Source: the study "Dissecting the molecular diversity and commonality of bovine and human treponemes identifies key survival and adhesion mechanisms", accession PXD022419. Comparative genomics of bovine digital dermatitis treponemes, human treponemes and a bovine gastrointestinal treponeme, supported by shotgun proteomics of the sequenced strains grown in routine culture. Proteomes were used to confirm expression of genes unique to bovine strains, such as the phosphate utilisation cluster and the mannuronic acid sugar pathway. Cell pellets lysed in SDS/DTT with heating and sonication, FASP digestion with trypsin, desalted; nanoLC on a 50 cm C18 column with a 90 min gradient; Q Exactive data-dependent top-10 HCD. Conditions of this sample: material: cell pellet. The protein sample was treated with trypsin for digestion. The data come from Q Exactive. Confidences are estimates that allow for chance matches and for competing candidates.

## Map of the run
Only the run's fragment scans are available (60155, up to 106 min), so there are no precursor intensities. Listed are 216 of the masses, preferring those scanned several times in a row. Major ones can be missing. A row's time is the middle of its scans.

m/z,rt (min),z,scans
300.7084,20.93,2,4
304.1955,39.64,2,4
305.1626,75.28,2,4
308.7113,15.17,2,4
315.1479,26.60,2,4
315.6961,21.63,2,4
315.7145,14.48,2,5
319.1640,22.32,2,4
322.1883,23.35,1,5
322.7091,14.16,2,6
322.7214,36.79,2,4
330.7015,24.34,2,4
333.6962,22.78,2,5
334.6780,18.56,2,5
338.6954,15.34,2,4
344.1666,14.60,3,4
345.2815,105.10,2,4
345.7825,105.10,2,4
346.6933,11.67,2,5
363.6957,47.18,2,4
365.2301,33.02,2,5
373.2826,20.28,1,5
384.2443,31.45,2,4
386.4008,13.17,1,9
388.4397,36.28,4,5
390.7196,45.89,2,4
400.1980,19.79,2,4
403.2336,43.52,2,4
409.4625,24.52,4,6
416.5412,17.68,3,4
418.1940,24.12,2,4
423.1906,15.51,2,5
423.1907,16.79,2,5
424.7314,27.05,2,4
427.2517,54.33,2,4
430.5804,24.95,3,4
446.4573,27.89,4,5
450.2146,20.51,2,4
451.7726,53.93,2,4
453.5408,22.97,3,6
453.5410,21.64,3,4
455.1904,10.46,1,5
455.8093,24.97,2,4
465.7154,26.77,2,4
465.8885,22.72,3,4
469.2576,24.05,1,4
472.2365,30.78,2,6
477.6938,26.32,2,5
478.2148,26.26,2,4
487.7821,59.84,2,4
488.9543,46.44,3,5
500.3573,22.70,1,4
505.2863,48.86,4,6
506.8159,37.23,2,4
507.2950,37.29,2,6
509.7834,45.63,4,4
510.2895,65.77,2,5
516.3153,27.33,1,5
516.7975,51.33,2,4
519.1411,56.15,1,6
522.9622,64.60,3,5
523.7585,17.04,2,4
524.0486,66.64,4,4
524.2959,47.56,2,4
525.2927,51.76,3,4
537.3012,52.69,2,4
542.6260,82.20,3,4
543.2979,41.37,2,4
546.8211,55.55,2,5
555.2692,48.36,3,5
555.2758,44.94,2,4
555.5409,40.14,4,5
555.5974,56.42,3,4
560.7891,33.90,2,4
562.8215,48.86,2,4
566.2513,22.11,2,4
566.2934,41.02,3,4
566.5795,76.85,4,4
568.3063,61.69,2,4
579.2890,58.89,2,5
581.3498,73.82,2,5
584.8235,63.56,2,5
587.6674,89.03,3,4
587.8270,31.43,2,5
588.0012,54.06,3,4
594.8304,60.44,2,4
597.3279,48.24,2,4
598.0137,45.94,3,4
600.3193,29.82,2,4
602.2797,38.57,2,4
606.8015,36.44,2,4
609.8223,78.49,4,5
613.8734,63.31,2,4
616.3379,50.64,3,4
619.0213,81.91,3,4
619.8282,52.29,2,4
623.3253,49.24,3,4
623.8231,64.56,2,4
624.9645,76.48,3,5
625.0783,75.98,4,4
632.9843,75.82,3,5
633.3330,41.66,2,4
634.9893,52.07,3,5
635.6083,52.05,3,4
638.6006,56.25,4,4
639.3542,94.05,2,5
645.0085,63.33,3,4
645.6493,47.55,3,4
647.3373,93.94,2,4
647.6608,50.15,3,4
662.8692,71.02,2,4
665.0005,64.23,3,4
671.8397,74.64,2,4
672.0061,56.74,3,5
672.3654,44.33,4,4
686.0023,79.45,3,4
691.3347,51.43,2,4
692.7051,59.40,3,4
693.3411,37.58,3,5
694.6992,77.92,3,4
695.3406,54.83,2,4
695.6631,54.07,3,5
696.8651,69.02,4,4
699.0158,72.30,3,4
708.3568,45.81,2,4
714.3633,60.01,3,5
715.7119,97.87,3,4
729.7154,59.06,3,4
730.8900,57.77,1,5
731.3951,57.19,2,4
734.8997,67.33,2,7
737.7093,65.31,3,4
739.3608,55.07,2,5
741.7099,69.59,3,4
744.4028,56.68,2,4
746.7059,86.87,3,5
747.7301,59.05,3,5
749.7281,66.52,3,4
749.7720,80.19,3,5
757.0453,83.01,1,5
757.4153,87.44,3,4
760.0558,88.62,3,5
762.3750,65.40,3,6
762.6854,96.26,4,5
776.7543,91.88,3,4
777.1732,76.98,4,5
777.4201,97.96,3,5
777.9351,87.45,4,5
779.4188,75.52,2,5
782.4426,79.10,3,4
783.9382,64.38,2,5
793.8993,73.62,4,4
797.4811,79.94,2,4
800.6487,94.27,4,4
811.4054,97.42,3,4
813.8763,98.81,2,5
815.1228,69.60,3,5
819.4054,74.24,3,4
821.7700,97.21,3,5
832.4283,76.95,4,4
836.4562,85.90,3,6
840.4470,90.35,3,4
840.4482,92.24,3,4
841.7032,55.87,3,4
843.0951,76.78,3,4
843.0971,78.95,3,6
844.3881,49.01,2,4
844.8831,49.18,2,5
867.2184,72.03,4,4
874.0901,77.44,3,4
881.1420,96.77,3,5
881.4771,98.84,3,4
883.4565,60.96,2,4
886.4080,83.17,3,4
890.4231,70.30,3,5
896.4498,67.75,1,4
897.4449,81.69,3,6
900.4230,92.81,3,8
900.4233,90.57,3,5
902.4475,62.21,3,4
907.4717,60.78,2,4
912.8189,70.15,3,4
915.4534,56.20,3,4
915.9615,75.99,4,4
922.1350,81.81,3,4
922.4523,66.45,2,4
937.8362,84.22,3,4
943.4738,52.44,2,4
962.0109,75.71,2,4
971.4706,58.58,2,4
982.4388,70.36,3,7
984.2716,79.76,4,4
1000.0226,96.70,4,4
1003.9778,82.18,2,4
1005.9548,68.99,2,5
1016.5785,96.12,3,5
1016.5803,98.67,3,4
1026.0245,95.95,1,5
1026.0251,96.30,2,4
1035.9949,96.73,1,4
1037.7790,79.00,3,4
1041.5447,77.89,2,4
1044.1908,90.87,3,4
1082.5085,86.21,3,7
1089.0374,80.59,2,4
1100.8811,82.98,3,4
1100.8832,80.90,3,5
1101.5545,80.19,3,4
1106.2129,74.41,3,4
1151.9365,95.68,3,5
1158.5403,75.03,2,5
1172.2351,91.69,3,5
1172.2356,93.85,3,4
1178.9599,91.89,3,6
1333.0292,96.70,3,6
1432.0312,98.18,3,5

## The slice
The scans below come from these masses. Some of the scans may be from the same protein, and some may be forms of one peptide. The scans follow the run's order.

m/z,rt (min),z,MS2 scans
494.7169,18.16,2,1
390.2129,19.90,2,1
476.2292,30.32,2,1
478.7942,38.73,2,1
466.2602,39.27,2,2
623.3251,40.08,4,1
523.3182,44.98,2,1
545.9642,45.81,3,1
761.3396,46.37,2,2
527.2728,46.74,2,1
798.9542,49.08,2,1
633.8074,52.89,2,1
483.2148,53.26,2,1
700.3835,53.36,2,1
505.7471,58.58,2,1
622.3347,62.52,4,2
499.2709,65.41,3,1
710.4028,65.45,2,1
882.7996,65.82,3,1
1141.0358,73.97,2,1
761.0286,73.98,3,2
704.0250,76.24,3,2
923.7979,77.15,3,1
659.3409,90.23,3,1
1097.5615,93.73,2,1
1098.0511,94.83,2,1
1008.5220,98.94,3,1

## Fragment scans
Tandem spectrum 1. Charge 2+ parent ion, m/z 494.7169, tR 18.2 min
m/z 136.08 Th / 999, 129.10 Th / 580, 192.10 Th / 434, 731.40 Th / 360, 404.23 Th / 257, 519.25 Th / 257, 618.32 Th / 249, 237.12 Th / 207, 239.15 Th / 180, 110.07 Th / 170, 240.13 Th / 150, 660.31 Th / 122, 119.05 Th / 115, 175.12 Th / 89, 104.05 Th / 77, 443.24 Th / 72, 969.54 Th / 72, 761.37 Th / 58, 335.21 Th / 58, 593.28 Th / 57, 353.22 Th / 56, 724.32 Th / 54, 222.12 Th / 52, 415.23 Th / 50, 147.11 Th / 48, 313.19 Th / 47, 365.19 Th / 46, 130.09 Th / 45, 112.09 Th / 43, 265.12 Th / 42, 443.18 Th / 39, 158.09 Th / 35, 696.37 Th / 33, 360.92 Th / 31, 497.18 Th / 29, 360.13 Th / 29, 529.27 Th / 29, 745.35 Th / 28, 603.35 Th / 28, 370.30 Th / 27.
Interpreted peaks: {"Y immonium": 136.08, "y1-18": 129.10, "a2": 237.12, "y6-64": 660.31, "M immonium": 104.05, "y5": 593.28, "y6": 724.32, "y4-64": 415.23, "y1": 147.11, "y3": 365.19, "y1-17": 130.09, "b2": 265.12, "MNN internal": 360.13, "y5-64": 529.27}
Candidates:
1. YTMNNM(+15.99)AK [very strong, 99%]

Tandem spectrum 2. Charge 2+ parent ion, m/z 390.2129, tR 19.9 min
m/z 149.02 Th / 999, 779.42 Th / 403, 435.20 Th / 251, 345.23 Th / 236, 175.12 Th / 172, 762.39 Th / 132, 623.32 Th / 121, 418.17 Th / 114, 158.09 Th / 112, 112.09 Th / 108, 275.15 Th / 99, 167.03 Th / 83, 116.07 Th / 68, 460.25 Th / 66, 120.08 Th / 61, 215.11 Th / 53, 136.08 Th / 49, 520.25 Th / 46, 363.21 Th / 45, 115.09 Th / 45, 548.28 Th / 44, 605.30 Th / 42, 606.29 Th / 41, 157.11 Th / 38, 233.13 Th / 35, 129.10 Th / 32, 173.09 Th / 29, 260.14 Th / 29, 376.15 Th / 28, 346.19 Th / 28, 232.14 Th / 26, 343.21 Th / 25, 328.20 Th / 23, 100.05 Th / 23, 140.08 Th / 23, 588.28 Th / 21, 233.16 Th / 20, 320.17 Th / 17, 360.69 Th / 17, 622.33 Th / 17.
Interpreted peaks: -
Candidates: no peptide assigned

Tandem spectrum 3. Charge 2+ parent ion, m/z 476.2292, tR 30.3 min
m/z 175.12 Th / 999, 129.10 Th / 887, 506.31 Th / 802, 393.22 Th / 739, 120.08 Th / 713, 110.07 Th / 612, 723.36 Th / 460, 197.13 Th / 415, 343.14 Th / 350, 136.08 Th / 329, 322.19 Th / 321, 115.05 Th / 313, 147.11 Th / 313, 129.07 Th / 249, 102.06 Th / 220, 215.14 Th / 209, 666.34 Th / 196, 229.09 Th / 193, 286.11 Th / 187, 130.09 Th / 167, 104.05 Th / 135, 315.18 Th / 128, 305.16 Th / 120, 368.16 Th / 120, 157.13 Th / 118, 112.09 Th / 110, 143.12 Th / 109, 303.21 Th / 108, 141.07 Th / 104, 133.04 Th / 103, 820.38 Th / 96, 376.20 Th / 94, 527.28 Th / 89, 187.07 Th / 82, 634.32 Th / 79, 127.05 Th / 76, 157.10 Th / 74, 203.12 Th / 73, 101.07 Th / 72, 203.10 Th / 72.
Interpreted peaks: {"y1": 175.12, "y4": 506.31, "y3": 393.22, "F immonium": 120.08, "y6": 723.36, "y2": 322.19, "b2": 115.05, "y5": 666.34, "b3": 229.09, "b4": 286.11, "y2-17": 305.16, "R-17 immonium": 112.09, "C(cam) immonium": 133.04, "y7-17": 820.38, "y3-17": 376.20}
Candidates:
1. GGNGC(+57.02)IAFR [very strong, 99%]

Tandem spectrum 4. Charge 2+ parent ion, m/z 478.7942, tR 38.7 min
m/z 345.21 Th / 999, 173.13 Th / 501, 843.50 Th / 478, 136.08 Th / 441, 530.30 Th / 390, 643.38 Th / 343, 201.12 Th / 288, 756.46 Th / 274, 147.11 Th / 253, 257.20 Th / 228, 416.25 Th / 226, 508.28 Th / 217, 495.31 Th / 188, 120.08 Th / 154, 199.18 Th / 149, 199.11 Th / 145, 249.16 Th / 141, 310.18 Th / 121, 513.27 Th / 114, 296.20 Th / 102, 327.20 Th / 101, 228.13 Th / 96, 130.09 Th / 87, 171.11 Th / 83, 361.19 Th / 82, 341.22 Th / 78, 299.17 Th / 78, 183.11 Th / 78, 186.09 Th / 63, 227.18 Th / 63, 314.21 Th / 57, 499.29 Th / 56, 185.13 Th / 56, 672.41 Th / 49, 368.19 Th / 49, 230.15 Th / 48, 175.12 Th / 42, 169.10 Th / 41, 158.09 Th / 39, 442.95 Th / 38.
Interpreted peaks: {"y3": 345.21, "a2": 173.13, "y8": 843.50, "y5": 530.30, "y6": 643.38, "b2": 201.12, "y7": 756.46, "y1": 147.11, "y4": 416.25, "LI-28 internal": 199.18, "PT internal": 199.11, "y5-17": 513.27, "b3-18": 296.20, "y3-18": 327.20, "IN internal": 228.13, "y1-17": 130.09, "PT-28 internal": 171.11, "LIN internal": 341.22, "INA internal": 299.17, "b2-18": 183.11, "NA internal": 186.09, "LI internal": 227.18, "b3": 314.21, "y2-18": 230.15, "AP internal": 169.10, "NA-28 internal": 158.09}
Candidates:
1. ISLINAPTK [very strong, 99%]

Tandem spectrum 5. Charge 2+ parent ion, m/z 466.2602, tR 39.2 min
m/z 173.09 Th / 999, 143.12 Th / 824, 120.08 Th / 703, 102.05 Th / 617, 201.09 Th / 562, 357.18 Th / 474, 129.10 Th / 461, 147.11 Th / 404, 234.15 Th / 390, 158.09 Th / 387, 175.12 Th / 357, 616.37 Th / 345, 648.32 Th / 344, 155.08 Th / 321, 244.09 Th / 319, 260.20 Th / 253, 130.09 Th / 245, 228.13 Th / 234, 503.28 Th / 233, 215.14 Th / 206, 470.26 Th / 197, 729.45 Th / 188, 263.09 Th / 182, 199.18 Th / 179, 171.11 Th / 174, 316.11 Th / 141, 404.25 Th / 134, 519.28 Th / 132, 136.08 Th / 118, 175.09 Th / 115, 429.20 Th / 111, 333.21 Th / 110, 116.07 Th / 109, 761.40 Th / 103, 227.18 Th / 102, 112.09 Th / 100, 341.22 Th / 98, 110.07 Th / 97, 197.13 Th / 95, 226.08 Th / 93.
Interpreted peaks: {"a2": 143.12, "y1-18": 129.10, "y1": 147.11, "y2": 234.15, "y6": 648.32, "y1-17": 130.09, "b2": 171.11, "EDA internal": 316.11, "y4": 404.25, "y5": 519.28, "IEDA internal": 429.20, "y3": 333.21, "y7": 761.40}
Candidates:
1. GLIEDAVSK [very strong, 99%]

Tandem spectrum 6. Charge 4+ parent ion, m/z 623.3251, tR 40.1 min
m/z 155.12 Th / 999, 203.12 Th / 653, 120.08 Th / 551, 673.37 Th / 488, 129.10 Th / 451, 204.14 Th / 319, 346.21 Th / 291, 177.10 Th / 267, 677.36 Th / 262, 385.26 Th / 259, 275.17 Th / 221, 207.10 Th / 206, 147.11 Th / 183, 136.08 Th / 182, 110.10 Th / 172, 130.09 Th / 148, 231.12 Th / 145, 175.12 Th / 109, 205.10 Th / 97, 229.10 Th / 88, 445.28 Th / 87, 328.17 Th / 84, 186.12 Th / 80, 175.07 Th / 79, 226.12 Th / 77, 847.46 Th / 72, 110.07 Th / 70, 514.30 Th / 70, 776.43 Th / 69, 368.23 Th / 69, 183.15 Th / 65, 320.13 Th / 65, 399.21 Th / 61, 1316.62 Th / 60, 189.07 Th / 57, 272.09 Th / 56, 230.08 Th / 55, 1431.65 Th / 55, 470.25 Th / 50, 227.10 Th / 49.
Interpreted peaks: {"y5": 677.36, "y3": 385.26, "Y immonium": 136.08, "y1": 175.12, "a2": 175.07, "y7": 847.46, "y4": 514.30, "y6": 776.43, "y3-17": 368.23, "b3-18": 272.09}
Candidates:
1. DSSALDKKDEKPESIAVYEPIR [strong, 90%]
Further peaks fit a co-eluting peptide: VMGFDNGDDNKPMVAAGK, 3+, precursor 622.62. Ions: y1 147.11, y2 204.14, b2 231.12, y3 275.17, y4 346.21, y5 445.28, y7 673.37, y13 1316.62

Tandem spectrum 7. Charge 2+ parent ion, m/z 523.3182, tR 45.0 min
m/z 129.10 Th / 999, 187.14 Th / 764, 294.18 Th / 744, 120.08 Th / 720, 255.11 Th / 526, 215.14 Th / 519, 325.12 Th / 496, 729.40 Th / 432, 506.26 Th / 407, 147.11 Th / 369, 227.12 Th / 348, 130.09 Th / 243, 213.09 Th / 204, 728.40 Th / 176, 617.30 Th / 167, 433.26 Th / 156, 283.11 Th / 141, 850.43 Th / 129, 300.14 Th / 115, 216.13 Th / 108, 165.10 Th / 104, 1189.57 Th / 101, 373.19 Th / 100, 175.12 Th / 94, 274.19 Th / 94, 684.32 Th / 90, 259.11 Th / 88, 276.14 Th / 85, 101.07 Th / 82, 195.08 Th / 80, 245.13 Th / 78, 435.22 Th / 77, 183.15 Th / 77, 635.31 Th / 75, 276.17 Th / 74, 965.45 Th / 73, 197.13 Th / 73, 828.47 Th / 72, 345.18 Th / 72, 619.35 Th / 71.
Interpreted peaks: {"y1-18": 129.10, "a2": 187.14, "b2": 215.14, "y1": 147.11, "y1-17": 130.09, "y2-18": 216.13, "y5": 435.22, "b2-18": 197.13, "y7": 619.35}
Candidates:
1. TLVLAIGGSSK [strong, 90%]
Further peaks fit a co-eluting peptide: NPFQLDSKEPDFK, 3+, precursor 522.26. Ions: y2 294.18, y4 506.26, y5 635.31, y7 850.43, y8 965.45

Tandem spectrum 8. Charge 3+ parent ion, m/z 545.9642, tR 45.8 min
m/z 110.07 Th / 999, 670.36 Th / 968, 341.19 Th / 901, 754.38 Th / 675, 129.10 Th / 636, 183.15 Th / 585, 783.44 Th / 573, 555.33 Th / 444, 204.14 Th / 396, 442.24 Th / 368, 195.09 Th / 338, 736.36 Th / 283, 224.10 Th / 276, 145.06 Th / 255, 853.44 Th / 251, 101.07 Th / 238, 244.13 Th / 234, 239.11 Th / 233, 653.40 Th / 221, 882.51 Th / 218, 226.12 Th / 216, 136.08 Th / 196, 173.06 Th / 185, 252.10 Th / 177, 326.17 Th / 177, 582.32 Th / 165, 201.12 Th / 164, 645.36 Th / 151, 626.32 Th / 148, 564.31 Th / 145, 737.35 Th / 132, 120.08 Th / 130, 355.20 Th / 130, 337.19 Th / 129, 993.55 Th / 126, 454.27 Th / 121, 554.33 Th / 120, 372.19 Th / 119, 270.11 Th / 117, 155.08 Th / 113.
Interpreted peaks: -
Candidates: not identified

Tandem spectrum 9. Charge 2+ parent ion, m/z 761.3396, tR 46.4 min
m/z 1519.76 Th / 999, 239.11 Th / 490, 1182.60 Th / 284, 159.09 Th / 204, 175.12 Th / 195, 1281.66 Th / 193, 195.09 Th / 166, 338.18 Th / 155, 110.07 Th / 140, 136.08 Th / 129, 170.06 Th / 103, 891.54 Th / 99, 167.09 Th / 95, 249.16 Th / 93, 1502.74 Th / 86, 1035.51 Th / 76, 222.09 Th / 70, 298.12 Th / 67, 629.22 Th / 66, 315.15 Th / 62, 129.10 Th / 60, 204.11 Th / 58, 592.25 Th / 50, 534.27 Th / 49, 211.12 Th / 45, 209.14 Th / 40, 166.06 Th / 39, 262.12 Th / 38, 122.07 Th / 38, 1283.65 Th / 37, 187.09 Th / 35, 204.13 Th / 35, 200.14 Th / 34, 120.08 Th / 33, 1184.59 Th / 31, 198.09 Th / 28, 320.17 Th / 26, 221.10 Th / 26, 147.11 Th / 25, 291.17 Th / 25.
Interpreted peaks: {"W immonium": 159.09, "b2-17": 298.12, "b2": 315.15, "y1-18": 129.10, "y6": 592.25, "y2": 204.13, "y1": 147.11, "y3": 291.17}
Candidates:
1. WQVENSWGDESGK [strong, 90%]
Further peaks fit a co-eluting peptide: THVFNYLLNNER, 2+, precursor 760.39. Ions: y1 175.12, b2 239.11, b3 338.18, y8 1035.51, y9 1182.60, y10 1281.66

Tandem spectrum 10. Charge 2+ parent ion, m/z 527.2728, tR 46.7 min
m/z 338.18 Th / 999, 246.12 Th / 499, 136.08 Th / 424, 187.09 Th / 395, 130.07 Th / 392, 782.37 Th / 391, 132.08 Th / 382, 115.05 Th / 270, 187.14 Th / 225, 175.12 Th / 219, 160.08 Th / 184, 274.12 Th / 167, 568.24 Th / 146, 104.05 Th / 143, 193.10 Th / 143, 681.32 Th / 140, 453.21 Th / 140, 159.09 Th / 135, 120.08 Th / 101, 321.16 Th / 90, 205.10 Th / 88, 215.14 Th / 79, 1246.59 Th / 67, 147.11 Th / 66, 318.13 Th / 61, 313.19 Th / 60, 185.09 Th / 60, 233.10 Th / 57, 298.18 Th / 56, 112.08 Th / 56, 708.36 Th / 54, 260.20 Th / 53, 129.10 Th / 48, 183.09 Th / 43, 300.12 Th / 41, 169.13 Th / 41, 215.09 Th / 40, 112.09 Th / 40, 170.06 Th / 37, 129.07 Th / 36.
Interpreted peaks: {"M immonium": 104.05, "a2": 205.10, "y1": 147.11, "b2": 233.10, "y6": 708.36, "y2": 260.20, "y1-18": 129.10, "b2-18": 215.09}
Candidates:
1. MTITDTMLK [strong, 90%]
Further peaks fit a co-eluting peptide: SWTIDDYR, 2+, precursor 528.25. Ions: y1 175.12, b2 274.12, y2 338.18, y3 453.21, y4 568.24, y5 681.32, y6 782.37

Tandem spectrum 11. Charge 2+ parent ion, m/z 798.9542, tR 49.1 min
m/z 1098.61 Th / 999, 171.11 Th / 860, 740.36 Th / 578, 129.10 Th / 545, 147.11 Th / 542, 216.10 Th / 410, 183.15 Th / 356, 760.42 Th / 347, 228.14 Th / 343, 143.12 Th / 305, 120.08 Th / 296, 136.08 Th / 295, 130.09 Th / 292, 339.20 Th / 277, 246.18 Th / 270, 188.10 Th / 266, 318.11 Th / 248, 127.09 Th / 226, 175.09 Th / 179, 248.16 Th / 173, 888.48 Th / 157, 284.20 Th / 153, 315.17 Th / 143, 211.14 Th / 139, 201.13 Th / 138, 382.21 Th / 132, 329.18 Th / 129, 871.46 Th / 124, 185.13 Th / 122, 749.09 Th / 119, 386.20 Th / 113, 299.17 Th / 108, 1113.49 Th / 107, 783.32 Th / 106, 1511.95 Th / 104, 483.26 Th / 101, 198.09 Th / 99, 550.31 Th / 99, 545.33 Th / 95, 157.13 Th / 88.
Interpreted peaks: {"y11": 1098.61, "b2": 171.11, "y1-18": 129.10, "y1": 147.11, "NT internal": 216.10, "PI-28 internal": 183.15, "y8": 760.42, "IN internal": 228.14, "a2": 143.12, "y1-17": 130.09, "PIQ internal": 339.20, "y2": 246.18, "NT-28 internal": 188.10, "y9": 888.48, "b3": 284.20, "PI internal": 211.14, "INT internal": 329.18, "y9-17": 871.46, "AI internal": 185.13, "IQGS internal": 386.20, "AIN internal": 299.17, "NT-18 internal": 198.09, "y5": 545.33, "AI-28 internal": 157.13}
Candidates:
1. VAINTPIQGSAADIVK [very strong, 99%]

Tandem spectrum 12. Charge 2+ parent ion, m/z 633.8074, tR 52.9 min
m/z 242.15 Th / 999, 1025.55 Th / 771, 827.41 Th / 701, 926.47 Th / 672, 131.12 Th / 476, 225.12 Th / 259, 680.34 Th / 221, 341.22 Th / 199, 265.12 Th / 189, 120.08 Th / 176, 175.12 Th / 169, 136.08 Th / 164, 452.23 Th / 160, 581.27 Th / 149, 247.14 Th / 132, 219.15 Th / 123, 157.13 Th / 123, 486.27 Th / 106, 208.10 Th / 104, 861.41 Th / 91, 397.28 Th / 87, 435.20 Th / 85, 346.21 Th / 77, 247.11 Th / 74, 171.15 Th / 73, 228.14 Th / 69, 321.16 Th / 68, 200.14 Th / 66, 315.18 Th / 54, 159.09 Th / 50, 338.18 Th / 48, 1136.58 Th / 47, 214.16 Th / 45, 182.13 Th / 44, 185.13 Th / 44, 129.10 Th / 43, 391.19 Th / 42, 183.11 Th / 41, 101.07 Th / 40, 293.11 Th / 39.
Interpreted peaks: {"a2": 265.12, "Y immonium": 136.08, "y7": 861.41, "W immonium": 159.09, "y1-18": 129.10, "y3": 391.19, "b2": 293.11}
Candidates:
1. EYIGWNLDEK [strong, 90%]
Further peaks fit a co-eluting peptide: LQVVFVENYR, 2+, precursor 633.85. Ions: y1 175.12, b2 242.15, y2 338.18, b3 341.22, y3 452.23, y4 581.27, y5 680.34, y6 827.41, y7 926.47, y8 1025.55

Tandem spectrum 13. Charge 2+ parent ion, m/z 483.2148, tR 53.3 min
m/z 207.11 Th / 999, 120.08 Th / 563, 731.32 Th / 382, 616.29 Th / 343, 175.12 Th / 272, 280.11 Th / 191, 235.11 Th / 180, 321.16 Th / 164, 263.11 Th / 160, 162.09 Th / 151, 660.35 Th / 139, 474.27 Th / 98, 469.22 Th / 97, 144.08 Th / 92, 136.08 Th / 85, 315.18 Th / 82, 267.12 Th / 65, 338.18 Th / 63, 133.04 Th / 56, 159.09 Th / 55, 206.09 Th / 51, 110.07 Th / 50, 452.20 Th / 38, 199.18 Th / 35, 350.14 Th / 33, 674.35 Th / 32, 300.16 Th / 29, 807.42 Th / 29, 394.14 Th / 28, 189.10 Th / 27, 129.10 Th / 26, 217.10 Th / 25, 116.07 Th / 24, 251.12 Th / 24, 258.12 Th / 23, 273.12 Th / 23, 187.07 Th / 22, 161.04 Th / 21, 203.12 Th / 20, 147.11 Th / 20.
Interpreted peaks: {"a2": 207.11, "F immonium": 120.08, "y5": 731.32, "y4": 616.29, "y1": 175.12, "b2": 235.11, "y2-17": 321.16, "FD internal": 263.11, "y3": 469.22, "Y immonium": 136.08, "y2": 338.18, "y3-17": 452.20, "b3": 350.14, "DFM internal": 394.14, "b2-18": 217.10}
Candidates:
1. SFDFMYR [very strong, 99%]

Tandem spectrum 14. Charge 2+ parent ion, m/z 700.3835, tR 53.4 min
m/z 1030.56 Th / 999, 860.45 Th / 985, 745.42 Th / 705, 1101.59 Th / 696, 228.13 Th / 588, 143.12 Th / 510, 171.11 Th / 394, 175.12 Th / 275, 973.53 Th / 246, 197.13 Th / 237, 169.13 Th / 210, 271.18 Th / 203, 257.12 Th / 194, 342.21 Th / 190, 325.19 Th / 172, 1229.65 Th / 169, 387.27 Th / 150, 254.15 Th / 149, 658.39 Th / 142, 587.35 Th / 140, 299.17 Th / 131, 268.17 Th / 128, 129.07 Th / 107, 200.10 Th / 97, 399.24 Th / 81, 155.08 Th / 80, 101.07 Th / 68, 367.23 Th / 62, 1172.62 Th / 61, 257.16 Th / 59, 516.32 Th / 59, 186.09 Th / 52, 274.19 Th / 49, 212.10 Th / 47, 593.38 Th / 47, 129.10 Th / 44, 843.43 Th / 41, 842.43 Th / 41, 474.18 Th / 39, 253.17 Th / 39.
Interpreted peaks: {"y10": 1030.56, "y8": 860.45, "y7": 745.42, "y11": 1101.59, "b3": 228.13, "a2": 143.12, "b2": 171.11, "y1": 175.12, "y9": 973.53, "a4": 271.18, "GAAG internal": 257.12, "y13": 1229.65, "y3": 387.27, "y6": 658.39, "y5": 587.35, "b4": 299.17, "GA internal": 129.07, "GAA internal": 200.10, "GA-28 internal": 101.07, "y12": 1172.62, "y2-17": 257.16, "y4": 516.32, "y2": 274.19, "y8-17": 843.43, "y8-18": 842.43}
Candidates:
1. GLGAAGIDSAAELVR [very strong, 99%]

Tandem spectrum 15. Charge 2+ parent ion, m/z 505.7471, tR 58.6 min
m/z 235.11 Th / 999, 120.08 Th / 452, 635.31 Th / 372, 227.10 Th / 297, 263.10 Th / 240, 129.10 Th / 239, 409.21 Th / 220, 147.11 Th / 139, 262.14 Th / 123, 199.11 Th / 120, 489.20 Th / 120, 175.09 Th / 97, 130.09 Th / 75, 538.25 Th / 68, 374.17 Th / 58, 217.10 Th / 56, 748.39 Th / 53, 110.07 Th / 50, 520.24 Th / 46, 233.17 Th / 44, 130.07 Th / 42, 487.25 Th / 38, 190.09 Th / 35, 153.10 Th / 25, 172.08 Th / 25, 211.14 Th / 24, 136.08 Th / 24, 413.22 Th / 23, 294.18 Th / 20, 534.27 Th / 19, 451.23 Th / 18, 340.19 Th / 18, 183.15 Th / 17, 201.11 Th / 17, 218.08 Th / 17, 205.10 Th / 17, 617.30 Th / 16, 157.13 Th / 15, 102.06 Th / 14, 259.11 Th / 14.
Interpreted peaks: {"a2": 235.11, "F immonium": 120.08, "y5": 635.31, "PE internal": 227.10, "b2": 263.10, "y1-18": 129.10, "y3": 409.21, "y1": 147.11, "y2": 262.14, "PE-28 internal": 199.11, "PEFD internal": 489.20, "y1-17": 130.09, "y4": 538.25, "PEF internal": 374.17, "y6": 748.39, "y4-18": 520.24, "FLPE internal": 487.25, "LP internal": 211.14, "LPE internal": 340.19, "LP-28 internal": 183.15, "y5-18": 617.30, "E immonium": 102.06}
Candidates:
1. DFLPEFDK [very strong, 99%]

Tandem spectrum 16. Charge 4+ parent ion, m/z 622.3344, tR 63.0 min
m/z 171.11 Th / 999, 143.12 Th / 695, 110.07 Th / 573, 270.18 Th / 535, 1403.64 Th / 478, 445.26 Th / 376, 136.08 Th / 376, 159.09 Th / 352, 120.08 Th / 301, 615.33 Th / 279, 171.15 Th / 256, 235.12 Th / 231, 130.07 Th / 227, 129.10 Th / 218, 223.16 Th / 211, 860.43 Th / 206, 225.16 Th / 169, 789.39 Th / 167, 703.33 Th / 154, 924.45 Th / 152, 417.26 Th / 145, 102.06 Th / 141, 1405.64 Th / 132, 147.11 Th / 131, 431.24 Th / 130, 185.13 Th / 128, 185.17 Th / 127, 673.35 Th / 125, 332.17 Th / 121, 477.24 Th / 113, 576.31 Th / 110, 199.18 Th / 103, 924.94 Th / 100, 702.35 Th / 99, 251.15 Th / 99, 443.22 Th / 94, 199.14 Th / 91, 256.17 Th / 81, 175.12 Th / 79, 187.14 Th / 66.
Interpreted peaks: -
Candidates: no confident match
Part of the spectrum fits: VAVVGLVPPHIPMWEASSPSHFK, 4+, precursor 622.08. Ions: y1 147.11, b2 171.11, b3 270.18, y3 431.24, y5 615.33, y7 789.39, y8 860.43, y12 1403.64

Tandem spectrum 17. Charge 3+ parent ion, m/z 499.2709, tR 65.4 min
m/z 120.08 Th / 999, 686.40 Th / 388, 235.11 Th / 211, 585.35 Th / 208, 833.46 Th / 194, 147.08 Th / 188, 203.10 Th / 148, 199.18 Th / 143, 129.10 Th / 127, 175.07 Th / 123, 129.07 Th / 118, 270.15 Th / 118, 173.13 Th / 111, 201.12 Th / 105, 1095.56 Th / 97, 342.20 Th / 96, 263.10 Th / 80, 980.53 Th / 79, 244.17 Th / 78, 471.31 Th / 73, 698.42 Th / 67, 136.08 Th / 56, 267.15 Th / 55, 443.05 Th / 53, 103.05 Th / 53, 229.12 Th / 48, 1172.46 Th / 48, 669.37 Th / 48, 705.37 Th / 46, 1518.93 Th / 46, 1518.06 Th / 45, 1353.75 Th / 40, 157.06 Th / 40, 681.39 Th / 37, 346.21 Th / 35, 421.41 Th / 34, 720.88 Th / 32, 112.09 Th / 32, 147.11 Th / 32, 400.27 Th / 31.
Interpreted peaks: {"F immonium": 120.08, "y6": 686.40, "DF-28 internal": 235.11, "y5": 585.35, "y7": 833.46, "a2": 147.08, "y1-18": 129.10, "b2": 175.07, "b3-18": 270.15, "SL-28 internal": 173.13, "SL internal": 201.12, "y9": 1095.56, "LLD internal": 342.20, "DF internal": 263.10, "y8": 980.53, "y2": 244.17, "y4": 471.31, "LD internal": 229.12, "y6-17": 669.37, "b2-18": 157.06, "R-17 immonium": 112.09, "y1": 147.11, "y3": 400.27}
Candidates:
1. SSLLDFFTNARPK [very strong, 99%]

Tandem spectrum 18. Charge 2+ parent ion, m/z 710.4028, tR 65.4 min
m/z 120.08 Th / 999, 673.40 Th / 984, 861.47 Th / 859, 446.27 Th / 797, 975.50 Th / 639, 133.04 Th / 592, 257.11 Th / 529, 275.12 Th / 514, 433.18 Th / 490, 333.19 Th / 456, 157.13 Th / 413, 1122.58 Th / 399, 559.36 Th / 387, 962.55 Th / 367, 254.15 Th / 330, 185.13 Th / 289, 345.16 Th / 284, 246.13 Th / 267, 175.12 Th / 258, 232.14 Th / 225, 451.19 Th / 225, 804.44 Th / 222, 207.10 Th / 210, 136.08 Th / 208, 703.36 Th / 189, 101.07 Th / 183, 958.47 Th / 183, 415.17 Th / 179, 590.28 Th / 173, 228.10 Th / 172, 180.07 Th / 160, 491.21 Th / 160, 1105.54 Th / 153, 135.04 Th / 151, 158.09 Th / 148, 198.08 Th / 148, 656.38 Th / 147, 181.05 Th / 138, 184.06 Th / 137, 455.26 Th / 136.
Interpreted peaks: {"C(cam) immonium": 133.04, "a2": 157.13, "y8": 962.55, "b2": 185.13, "b3": 345.16, "Y immonium": 136.08}
Candidates:
1. ALC(+57.02)LPTEYVLLK [strong, 90%]

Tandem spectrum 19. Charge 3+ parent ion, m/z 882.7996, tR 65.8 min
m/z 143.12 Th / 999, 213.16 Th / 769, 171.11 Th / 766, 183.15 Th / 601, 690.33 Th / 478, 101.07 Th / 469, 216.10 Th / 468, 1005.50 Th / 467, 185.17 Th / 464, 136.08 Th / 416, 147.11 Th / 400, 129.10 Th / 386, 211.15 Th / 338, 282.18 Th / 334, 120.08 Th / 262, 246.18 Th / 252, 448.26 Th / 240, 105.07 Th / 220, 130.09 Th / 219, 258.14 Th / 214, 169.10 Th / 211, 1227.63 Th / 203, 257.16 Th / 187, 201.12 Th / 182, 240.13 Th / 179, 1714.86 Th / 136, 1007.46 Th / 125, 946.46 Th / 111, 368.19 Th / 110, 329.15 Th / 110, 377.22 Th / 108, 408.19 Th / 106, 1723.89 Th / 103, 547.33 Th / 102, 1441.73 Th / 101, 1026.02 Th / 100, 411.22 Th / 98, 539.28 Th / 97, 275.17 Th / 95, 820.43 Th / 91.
Interpreted peaks: {"a2": 143.12, "b2": 171.11, "PI-28 internal": 183.15, "Q immonium": 101.07, "SQ internal": 216.10, "y10": 1005.50, "y1": 147.11, "y1-18": 129.10, "PI internal": 211.15, "PIA internal": 282.18, "y2": 246.18, "y4": 448.26, "y1-17": 130.09, "b3": 258.14, "PA internal": 169.10, "b12": 1227.63, "LS internal": 201.12, "b3-18": 240.13, "b9": 946.46, "b4-18": 368.19, "y3": 377.22, "y5": 547.33, "y20^2+": 1026.02, "y8": 820.43}
Candidates:
1. GLSQPIAEQPALLTTVGQSADVAMVK and a sodium ion in place of a proton (+21.982 Da), position not fixed by the fragments [weak, 40%]

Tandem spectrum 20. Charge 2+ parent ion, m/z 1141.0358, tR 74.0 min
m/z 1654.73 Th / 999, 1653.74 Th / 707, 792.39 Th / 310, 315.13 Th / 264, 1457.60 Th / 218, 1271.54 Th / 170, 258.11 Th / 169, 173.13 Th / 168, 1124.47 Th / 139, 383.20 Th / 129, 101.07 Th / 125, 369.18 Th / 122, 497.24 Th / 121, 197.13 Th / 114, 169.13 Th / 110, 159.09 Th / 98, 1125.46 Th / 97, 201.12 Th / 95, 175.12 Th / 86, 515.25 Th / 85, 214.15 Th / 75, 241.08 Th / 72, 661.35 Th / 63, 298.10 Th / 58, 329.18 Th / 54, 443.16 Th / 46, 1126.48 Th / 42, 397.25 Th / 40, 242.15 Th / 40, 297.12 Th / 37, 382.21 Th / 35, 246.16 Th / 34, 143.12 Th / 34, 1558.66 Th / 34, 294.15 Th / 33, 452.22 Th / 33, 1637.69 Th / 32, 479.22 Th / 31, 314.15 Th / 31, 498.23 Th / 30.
Interpreted peaks: {"y14": 1653.74, "y7": 792.39, "QEG internal": 315.13, "y11": 1271.54, "QE internal": 258.11, "a2": 173.13, "y10": 1124.47, "Q immonium": 101.07, "b5-18": 497.24, "PV internal": 197.13, "PV-28 internal": 169.13, "W immonium": 159.09, "b2": 201.12, "y1": 175.12, "b5": 515.25, "IQ-28 internal": 214.15, "y6": 661.35, "b3": 329.18, "IQ internal": 242.15, "QEG-18 internal": 297.12, "y2": 246.16}
Candidates:
1. SIQEGIPVWFGC(+57.02)DMGQMVAR [very strong, 99%]

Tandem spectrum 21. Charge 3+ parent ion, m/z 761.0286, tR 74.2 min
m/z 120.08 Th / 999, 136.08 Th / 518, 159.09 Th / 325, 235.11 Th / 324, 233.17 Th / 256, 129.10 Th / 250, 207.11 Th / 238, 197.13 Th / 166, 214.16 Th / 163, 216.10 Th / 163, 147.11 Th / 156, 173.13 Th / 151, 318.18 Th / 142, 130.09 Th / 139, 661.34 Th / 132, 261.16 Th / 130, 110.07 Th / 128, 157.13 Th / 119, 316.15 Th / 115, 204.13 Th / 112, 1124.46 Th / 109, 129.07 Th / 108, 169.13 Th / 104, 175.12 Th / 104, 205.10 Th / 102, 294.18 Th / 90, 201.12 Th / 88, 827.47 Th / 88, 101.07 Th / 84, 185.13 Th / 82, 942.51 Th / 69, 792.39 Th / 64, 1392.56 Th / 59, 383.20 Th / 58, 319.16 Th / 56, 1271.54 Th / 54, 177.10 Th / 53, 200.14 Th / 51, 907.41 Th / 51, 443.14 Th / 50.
Same neutral mass as scan 20, in a different charge state and at about the same time. Shared peaks include that scan's b2, y1, y6, y7, y10 and y11.
Interpreted peaks: {"F immonium": 120.08, "W immonium": 159.09, "a2": 173.13, "y6": 661.34, "y10": 1124.46, "y1": 175.12, "b2": 201.12, "Q immonium": 101.07, "y7": 792.39, "y11": 1271.54, "y8": 907.41}
Candidates:
1. SIQEGIPVWFGC(+57.02)DMGQMVAR [strong, 90%]

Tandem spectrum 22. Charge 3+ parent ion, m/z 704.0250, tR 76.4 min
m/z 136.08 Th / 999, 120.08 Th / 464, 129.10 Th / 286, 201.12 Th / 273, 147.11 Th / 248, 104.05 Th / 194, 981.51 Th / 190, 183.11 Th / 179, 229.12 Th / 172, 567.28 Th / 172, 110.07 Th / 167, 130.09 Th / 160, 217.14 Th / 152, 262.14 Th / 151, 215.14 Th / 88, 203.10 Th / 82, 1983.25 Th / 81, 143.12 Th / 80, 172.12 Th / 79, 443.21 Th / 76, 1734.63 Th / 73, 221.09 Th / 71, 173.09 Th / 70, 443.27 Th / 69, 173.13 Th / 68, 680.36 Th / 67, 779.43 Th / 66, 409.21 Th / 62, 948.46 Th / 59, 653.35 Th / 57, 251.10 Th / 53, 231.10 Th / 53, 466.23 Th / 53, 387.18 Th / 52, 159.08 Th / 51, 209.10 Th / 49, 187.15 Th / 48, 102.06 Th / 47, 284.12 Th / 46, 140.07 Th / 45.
Interpreted peaks: {"Y immonium": 136.08, "F immonium": 120.08, "y1-18": 129.10, "a2": 201.12, "y1": 147.11, "M immonium": 104.05, "y9": 981.51, "b2": 229.12, "y5": 567.28, "H immonium": 110.07, "y1-17": 130.09, "y2": 262.14, "LT internal": 215.14, "YG internal": 221.09, "y6": 680.36, "y7": 779.43, "y3": 409.21, "y4": 466.23, "TG internal": 159.08, "HA internal": 209.10, "LT-28 internal": 187.15, "E immonium": 102.06}
Candidates:
1. LDYGESLLTHAMVLTGFDK [very strong, 99%]

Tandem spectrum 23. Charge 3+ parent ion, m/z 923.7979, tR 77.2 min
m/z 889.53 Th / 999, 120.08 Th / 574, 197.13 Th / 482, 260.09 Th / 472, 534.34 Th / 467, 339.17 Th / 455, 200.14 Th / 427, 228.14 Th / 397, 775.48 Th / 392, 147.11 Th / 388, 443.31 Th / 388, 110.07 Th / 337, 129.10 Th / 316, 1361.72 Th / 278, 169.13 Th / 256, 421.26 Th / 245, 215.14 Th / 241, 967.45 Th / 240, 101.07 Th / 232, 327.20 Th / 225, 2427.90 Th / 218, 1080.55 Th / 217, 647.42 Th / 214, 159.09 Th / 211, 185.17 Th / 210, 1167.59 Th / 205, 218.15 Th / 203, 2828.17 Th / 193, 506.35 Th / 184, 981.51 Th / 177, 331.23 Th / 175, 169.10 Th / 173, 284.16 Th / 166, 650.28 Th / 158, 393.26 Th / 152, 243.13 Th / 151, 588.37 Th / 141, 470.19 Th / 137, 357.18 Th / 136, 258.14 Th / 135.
Interpreted peaks: {"b8": 889.53, "F immonium": 120.08, "b5": 534.34, "y2-18": 200.14, "b7": 775.48, "y1": 147.11, "H immonium": 110.07, "y1-18": 129.10, "b4": 421.26, "Q immonium": 101.07, "b6": 647.42, "W immonium": 159.09, "a2": 185.17, "y10": 1167.59, "y2": 218.15, "a5": 506.35, "y9": 981.51, "y3": 331.23, "a4": 393.26, "y6": 588.37, "SGL internal": 258.14}
Candidates:
1. LVAHLLQNPMQDGGQWDMFSGLLAK [strong, 90%]

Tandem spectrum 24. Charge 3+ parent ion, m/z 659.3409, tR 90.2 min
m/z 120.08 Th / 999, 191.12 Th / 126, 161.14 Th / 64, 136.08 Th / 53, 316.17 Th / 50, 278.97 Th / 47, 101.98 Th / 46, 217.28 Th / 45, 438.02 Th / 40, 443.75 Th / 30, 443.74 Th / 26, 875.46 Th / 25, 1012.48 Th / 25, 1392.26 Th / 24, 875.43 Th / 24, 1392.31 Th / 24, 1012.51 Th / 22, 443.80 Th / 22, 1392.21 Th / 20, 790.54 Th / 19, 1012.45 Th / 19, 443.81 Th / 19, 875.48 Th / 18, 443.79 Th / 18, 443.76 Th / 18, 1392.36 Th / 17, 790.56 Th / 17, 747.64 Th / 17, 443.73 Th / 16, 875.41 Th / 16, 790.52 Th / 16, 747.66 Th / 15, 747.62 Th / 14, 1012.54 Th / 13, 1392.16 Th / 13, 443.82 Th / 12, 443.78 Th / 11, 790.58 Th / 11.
Interpreted peaks: -
Candidates: unidentified

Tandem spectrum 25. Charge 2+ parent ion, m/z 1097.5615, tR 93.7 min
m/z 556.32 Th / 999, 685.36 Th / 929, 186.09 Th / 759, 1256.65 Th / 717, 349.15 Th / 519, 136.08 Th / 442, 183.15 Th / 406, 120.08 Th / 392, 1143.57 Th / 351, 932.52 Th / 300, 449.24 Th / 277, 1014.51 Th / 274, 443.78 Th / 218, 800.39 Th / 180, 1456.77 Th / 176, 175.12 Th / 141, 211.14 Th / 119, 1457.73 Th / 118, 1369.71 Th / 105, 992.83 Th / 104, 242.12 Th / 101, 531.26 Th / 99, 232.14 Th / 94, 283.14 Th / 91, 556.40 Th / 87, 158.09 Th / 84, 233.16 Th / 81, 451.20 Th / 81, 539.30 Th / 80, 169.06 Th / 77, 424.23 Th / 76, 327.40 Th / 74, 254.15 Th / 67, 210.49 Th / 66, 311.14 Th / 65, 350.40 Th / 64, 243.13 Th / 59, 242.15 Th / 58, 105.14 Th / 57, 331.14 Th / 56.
Interpreted peaks: {"y5": 556.32, "y6": 685.36, "b2": 186.09, "y11": 1256.65, "b3": 349.15, "Y immonium": 136.08, "PL-28 internal": 183.15, "F immonium": 120.08, "y10": 1143.57, "y9": 1014.51, "y7": 800.39, "y13": 1456.77, "y1": 175.12, "PL internal": 211.14, "y2": 232.14, "YF-28 internal": 283.14, "a2": 158.09, "y5-17": 539.30, "b2-17": 169.06, "YFL internal": 424.23, "YF internal": 311.14, "LE internal": 243.13, "b3-18": 331.14}
Candidates:
1. ANYFLESILETLDEPLNGR [very strong, 99%]

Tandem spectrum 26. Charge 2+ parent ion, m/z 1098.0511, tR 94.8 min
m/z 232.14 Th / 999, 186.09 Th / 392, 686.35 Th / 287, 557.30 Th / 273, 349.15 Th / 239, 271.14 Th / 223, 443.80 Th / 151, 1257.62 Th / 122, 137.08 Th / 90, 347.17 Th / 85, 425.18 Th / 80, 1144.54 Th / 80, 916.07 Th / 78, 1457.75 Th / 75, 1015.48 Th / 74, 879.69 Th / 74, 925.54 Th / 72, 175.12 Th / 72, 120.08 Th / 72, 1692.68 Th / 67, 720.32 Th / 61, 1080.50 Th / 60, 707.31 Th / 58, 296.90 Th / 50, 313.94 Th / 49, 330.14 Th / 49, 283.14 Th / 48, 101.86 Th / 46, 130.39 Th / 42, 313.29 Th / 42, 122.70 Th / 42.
Against scan 25, this peptide measures about 0.98 Da heavier. The peaks in common include that scan's b2, b3, y1 and y2. Shifted by that mass: that scan's y5 to 557.30, y6 to 686.35, y10 to 1144.54, y11 to 1257.62, y13 to 1457.75.
Interpreted peaks: {"y2": 232.14, "b2": 186.09, "y6": 686.35, "y5": 557.30, "b3": 349.15, "y11": 1257.62, "y3": 347.17, "NYF internal": 425.18, "y10": 1144.54, "y13": 1457.75, "y1": 175.12, "F immonium": 120.08, "y3-17": 330.14}
Candidates:
1. ANYFLESILETLDEPLN(+0.98)GR [very strong, 99%]

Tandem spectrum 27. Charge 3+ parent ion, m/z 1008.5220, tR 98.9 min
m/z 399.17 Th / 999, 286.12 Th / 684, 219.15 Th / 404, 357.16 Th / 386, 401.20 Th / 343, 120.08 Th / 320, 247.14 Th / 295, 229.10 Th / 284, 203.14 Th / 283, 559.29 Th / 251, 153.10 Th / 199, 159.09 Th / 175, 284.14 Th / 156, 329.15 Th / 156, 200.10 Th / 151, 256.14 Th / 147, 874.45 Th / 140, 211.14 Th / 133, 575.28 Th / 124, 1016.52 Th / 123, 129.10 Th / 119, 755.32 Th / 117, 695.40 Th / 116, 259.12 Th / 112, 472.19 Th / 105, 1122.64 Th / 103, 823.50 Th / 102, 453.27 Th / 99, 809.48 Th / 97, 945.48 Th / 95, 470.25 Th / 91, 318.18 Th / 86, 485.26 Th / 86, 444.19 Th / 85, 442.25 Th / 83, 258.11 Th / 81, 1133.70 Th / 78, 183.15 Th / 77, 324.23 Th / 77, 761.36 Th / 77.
Interpreted peaks: {"PWD internal": 399.17, "PMG internal": 286.12, "a2": 219.15, "PMGA internal": 357.16, "F immonium": 120.08, "b2": 247.14, "y2": 203.14, "y6": 559.29, "W immonium": 159.09, "b7": 874.45, "b5": 575.28, "b9": 1016.52, "PLIELE internal": 695.40, "PLIE internal": 453.27, "b8": 945.48, "PMGAL internal": 470.25, "b3": 318.18, "IELE internal": 485.26, "QEW internal": 444.19, "WLAA internal": 442.25, "PLI internal": 324.23, "b6": 761.36}
Candidates:
1. FVAQEWLAALDKPLIELEPWDPMGALA [strong, 90%]

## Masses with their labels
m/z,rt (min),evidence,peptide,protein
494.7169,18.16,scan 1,YTMNNM(+15.99)AK,DUF6305 domain-containing protein (A0A0B7GP74)
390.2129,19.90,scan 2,not assigned,-
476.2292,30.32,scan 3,GGNGC(+57.02)IAFR,obg
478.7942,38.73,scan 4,ISLINAPTK,Aminopeptidase (A0AAE6IU81)
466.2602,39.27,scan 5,GLIEDAVSK,DUF6305 domain-containing protein (A0A0B7GP74)
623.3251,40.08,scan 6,DSSALDKKDEKPESIAVYEPIR,Uncharacterized protein (A0AAE6IXL0)
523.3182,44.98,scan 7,TLVLAIGGSSK,DUF6305 domain-containing protein (A0A0B7GP74)
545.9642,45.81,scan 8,not assigned,-
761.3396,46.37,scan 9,WQVENSWGDESGK,Aminopeptidase (A0AAE6IU81)
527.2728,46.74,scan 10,MTITDTMLK,Aminopeptidase (A0AAE6IU81)
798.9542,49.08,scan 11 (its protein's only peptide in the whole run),VAINTPIQGSAADIVK,polA (rests on one peptide)
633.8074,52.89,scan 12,EYIGWNLDEK,Aminopeptidase (A0AAE6IU81)
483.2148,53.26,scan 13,SFDFMYR,Aminopeptidase (A0AAE6IU81)
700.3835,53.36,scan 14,GLGAAGIDSAAELVR,DUF6305 domain-containing protein (A0A0B7GP74)
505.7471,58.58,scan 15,DFLPEFDK,Aminopeptidase (A0AAE6IU81)
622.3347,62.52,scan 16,not assigned,-
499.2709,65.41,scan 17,SSLLDFFTNARPK,obg
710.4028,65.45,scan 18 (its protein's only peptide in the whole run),ALC(+57.02)LPTEYVLLK,ABC transporter substrate-binding protein (A0AAE6IS44) (rests on one peptide)
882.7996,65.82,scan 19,"GLSQPIAEQPALLTTVGQSADVAMVK, carrying a sodium ion in place of a proton (+21.982 Da) at an undetermined site (only a guess)","DUF6305 domain-containing protein (A0A0B7GP74), if the peptide is right"
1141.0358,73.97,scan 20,SIQEGIPVWFGC(+57.02)DMGQMVAR,Aminopeptidase (A0AAE6IU81)
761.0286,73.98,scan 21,SIQEGIPVWFGC(+57.02)DMGQMVAR,Aminopeptidase (A0AAE6IU81)
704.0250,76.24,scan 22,LDYGESLLTHAMVLTGFDK,Aminopeptidase (A0AAE6IU81)
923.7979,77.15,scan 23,LVAHLLQNPMQDGGQWDMFSGLLAK,Aminopeptidase (A0AAE6IU81)
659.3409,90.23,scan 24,not assigned,-
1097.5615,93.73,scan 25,ANYFLESILETLDEPLNGR,Aminopeptidase (A0AAE6IU81)
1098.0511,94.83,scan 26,ANYFLESILETLDEPLN(+0.98)GR,Aminopeptidase (A0AAE6IU81)
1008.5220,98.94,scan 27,FVAQEWLAALDKPLIELEPWDPMGALA,Aminopeptidase (A0AAE6IU81)

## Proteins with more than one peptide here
- Scans 1, 5, 7 and 14: 4 peptides of DUF6305 domain-containing protein (FUT82_07265, A0A0B7GP74, Treponema phagedenis). These scans cover residues 80-87, 96-121 and 124-132 of its 206 residues. Scan 19 may belong here too.
- Scans 3 and 17: 2 peptides of GTPase Obg (obg, A0A0B7H107, Treponema phagedenis). These scans cover residues 17-25 and 175-187 of its 375 residues.
- Scans 4, 9, 10, 12, 13, 15, 20, 21, 22, 23, 25, 26 and 27: 11 peptides of Aminopeptidase (FUT82_09760, A0AAE6IU81, Treponema phagedenis). These scans cover residues 1-9, 106-149, 223-229, 249-267, 306-325, 342-349, 353-371, 380-392 and 416-442 of its 445 residues.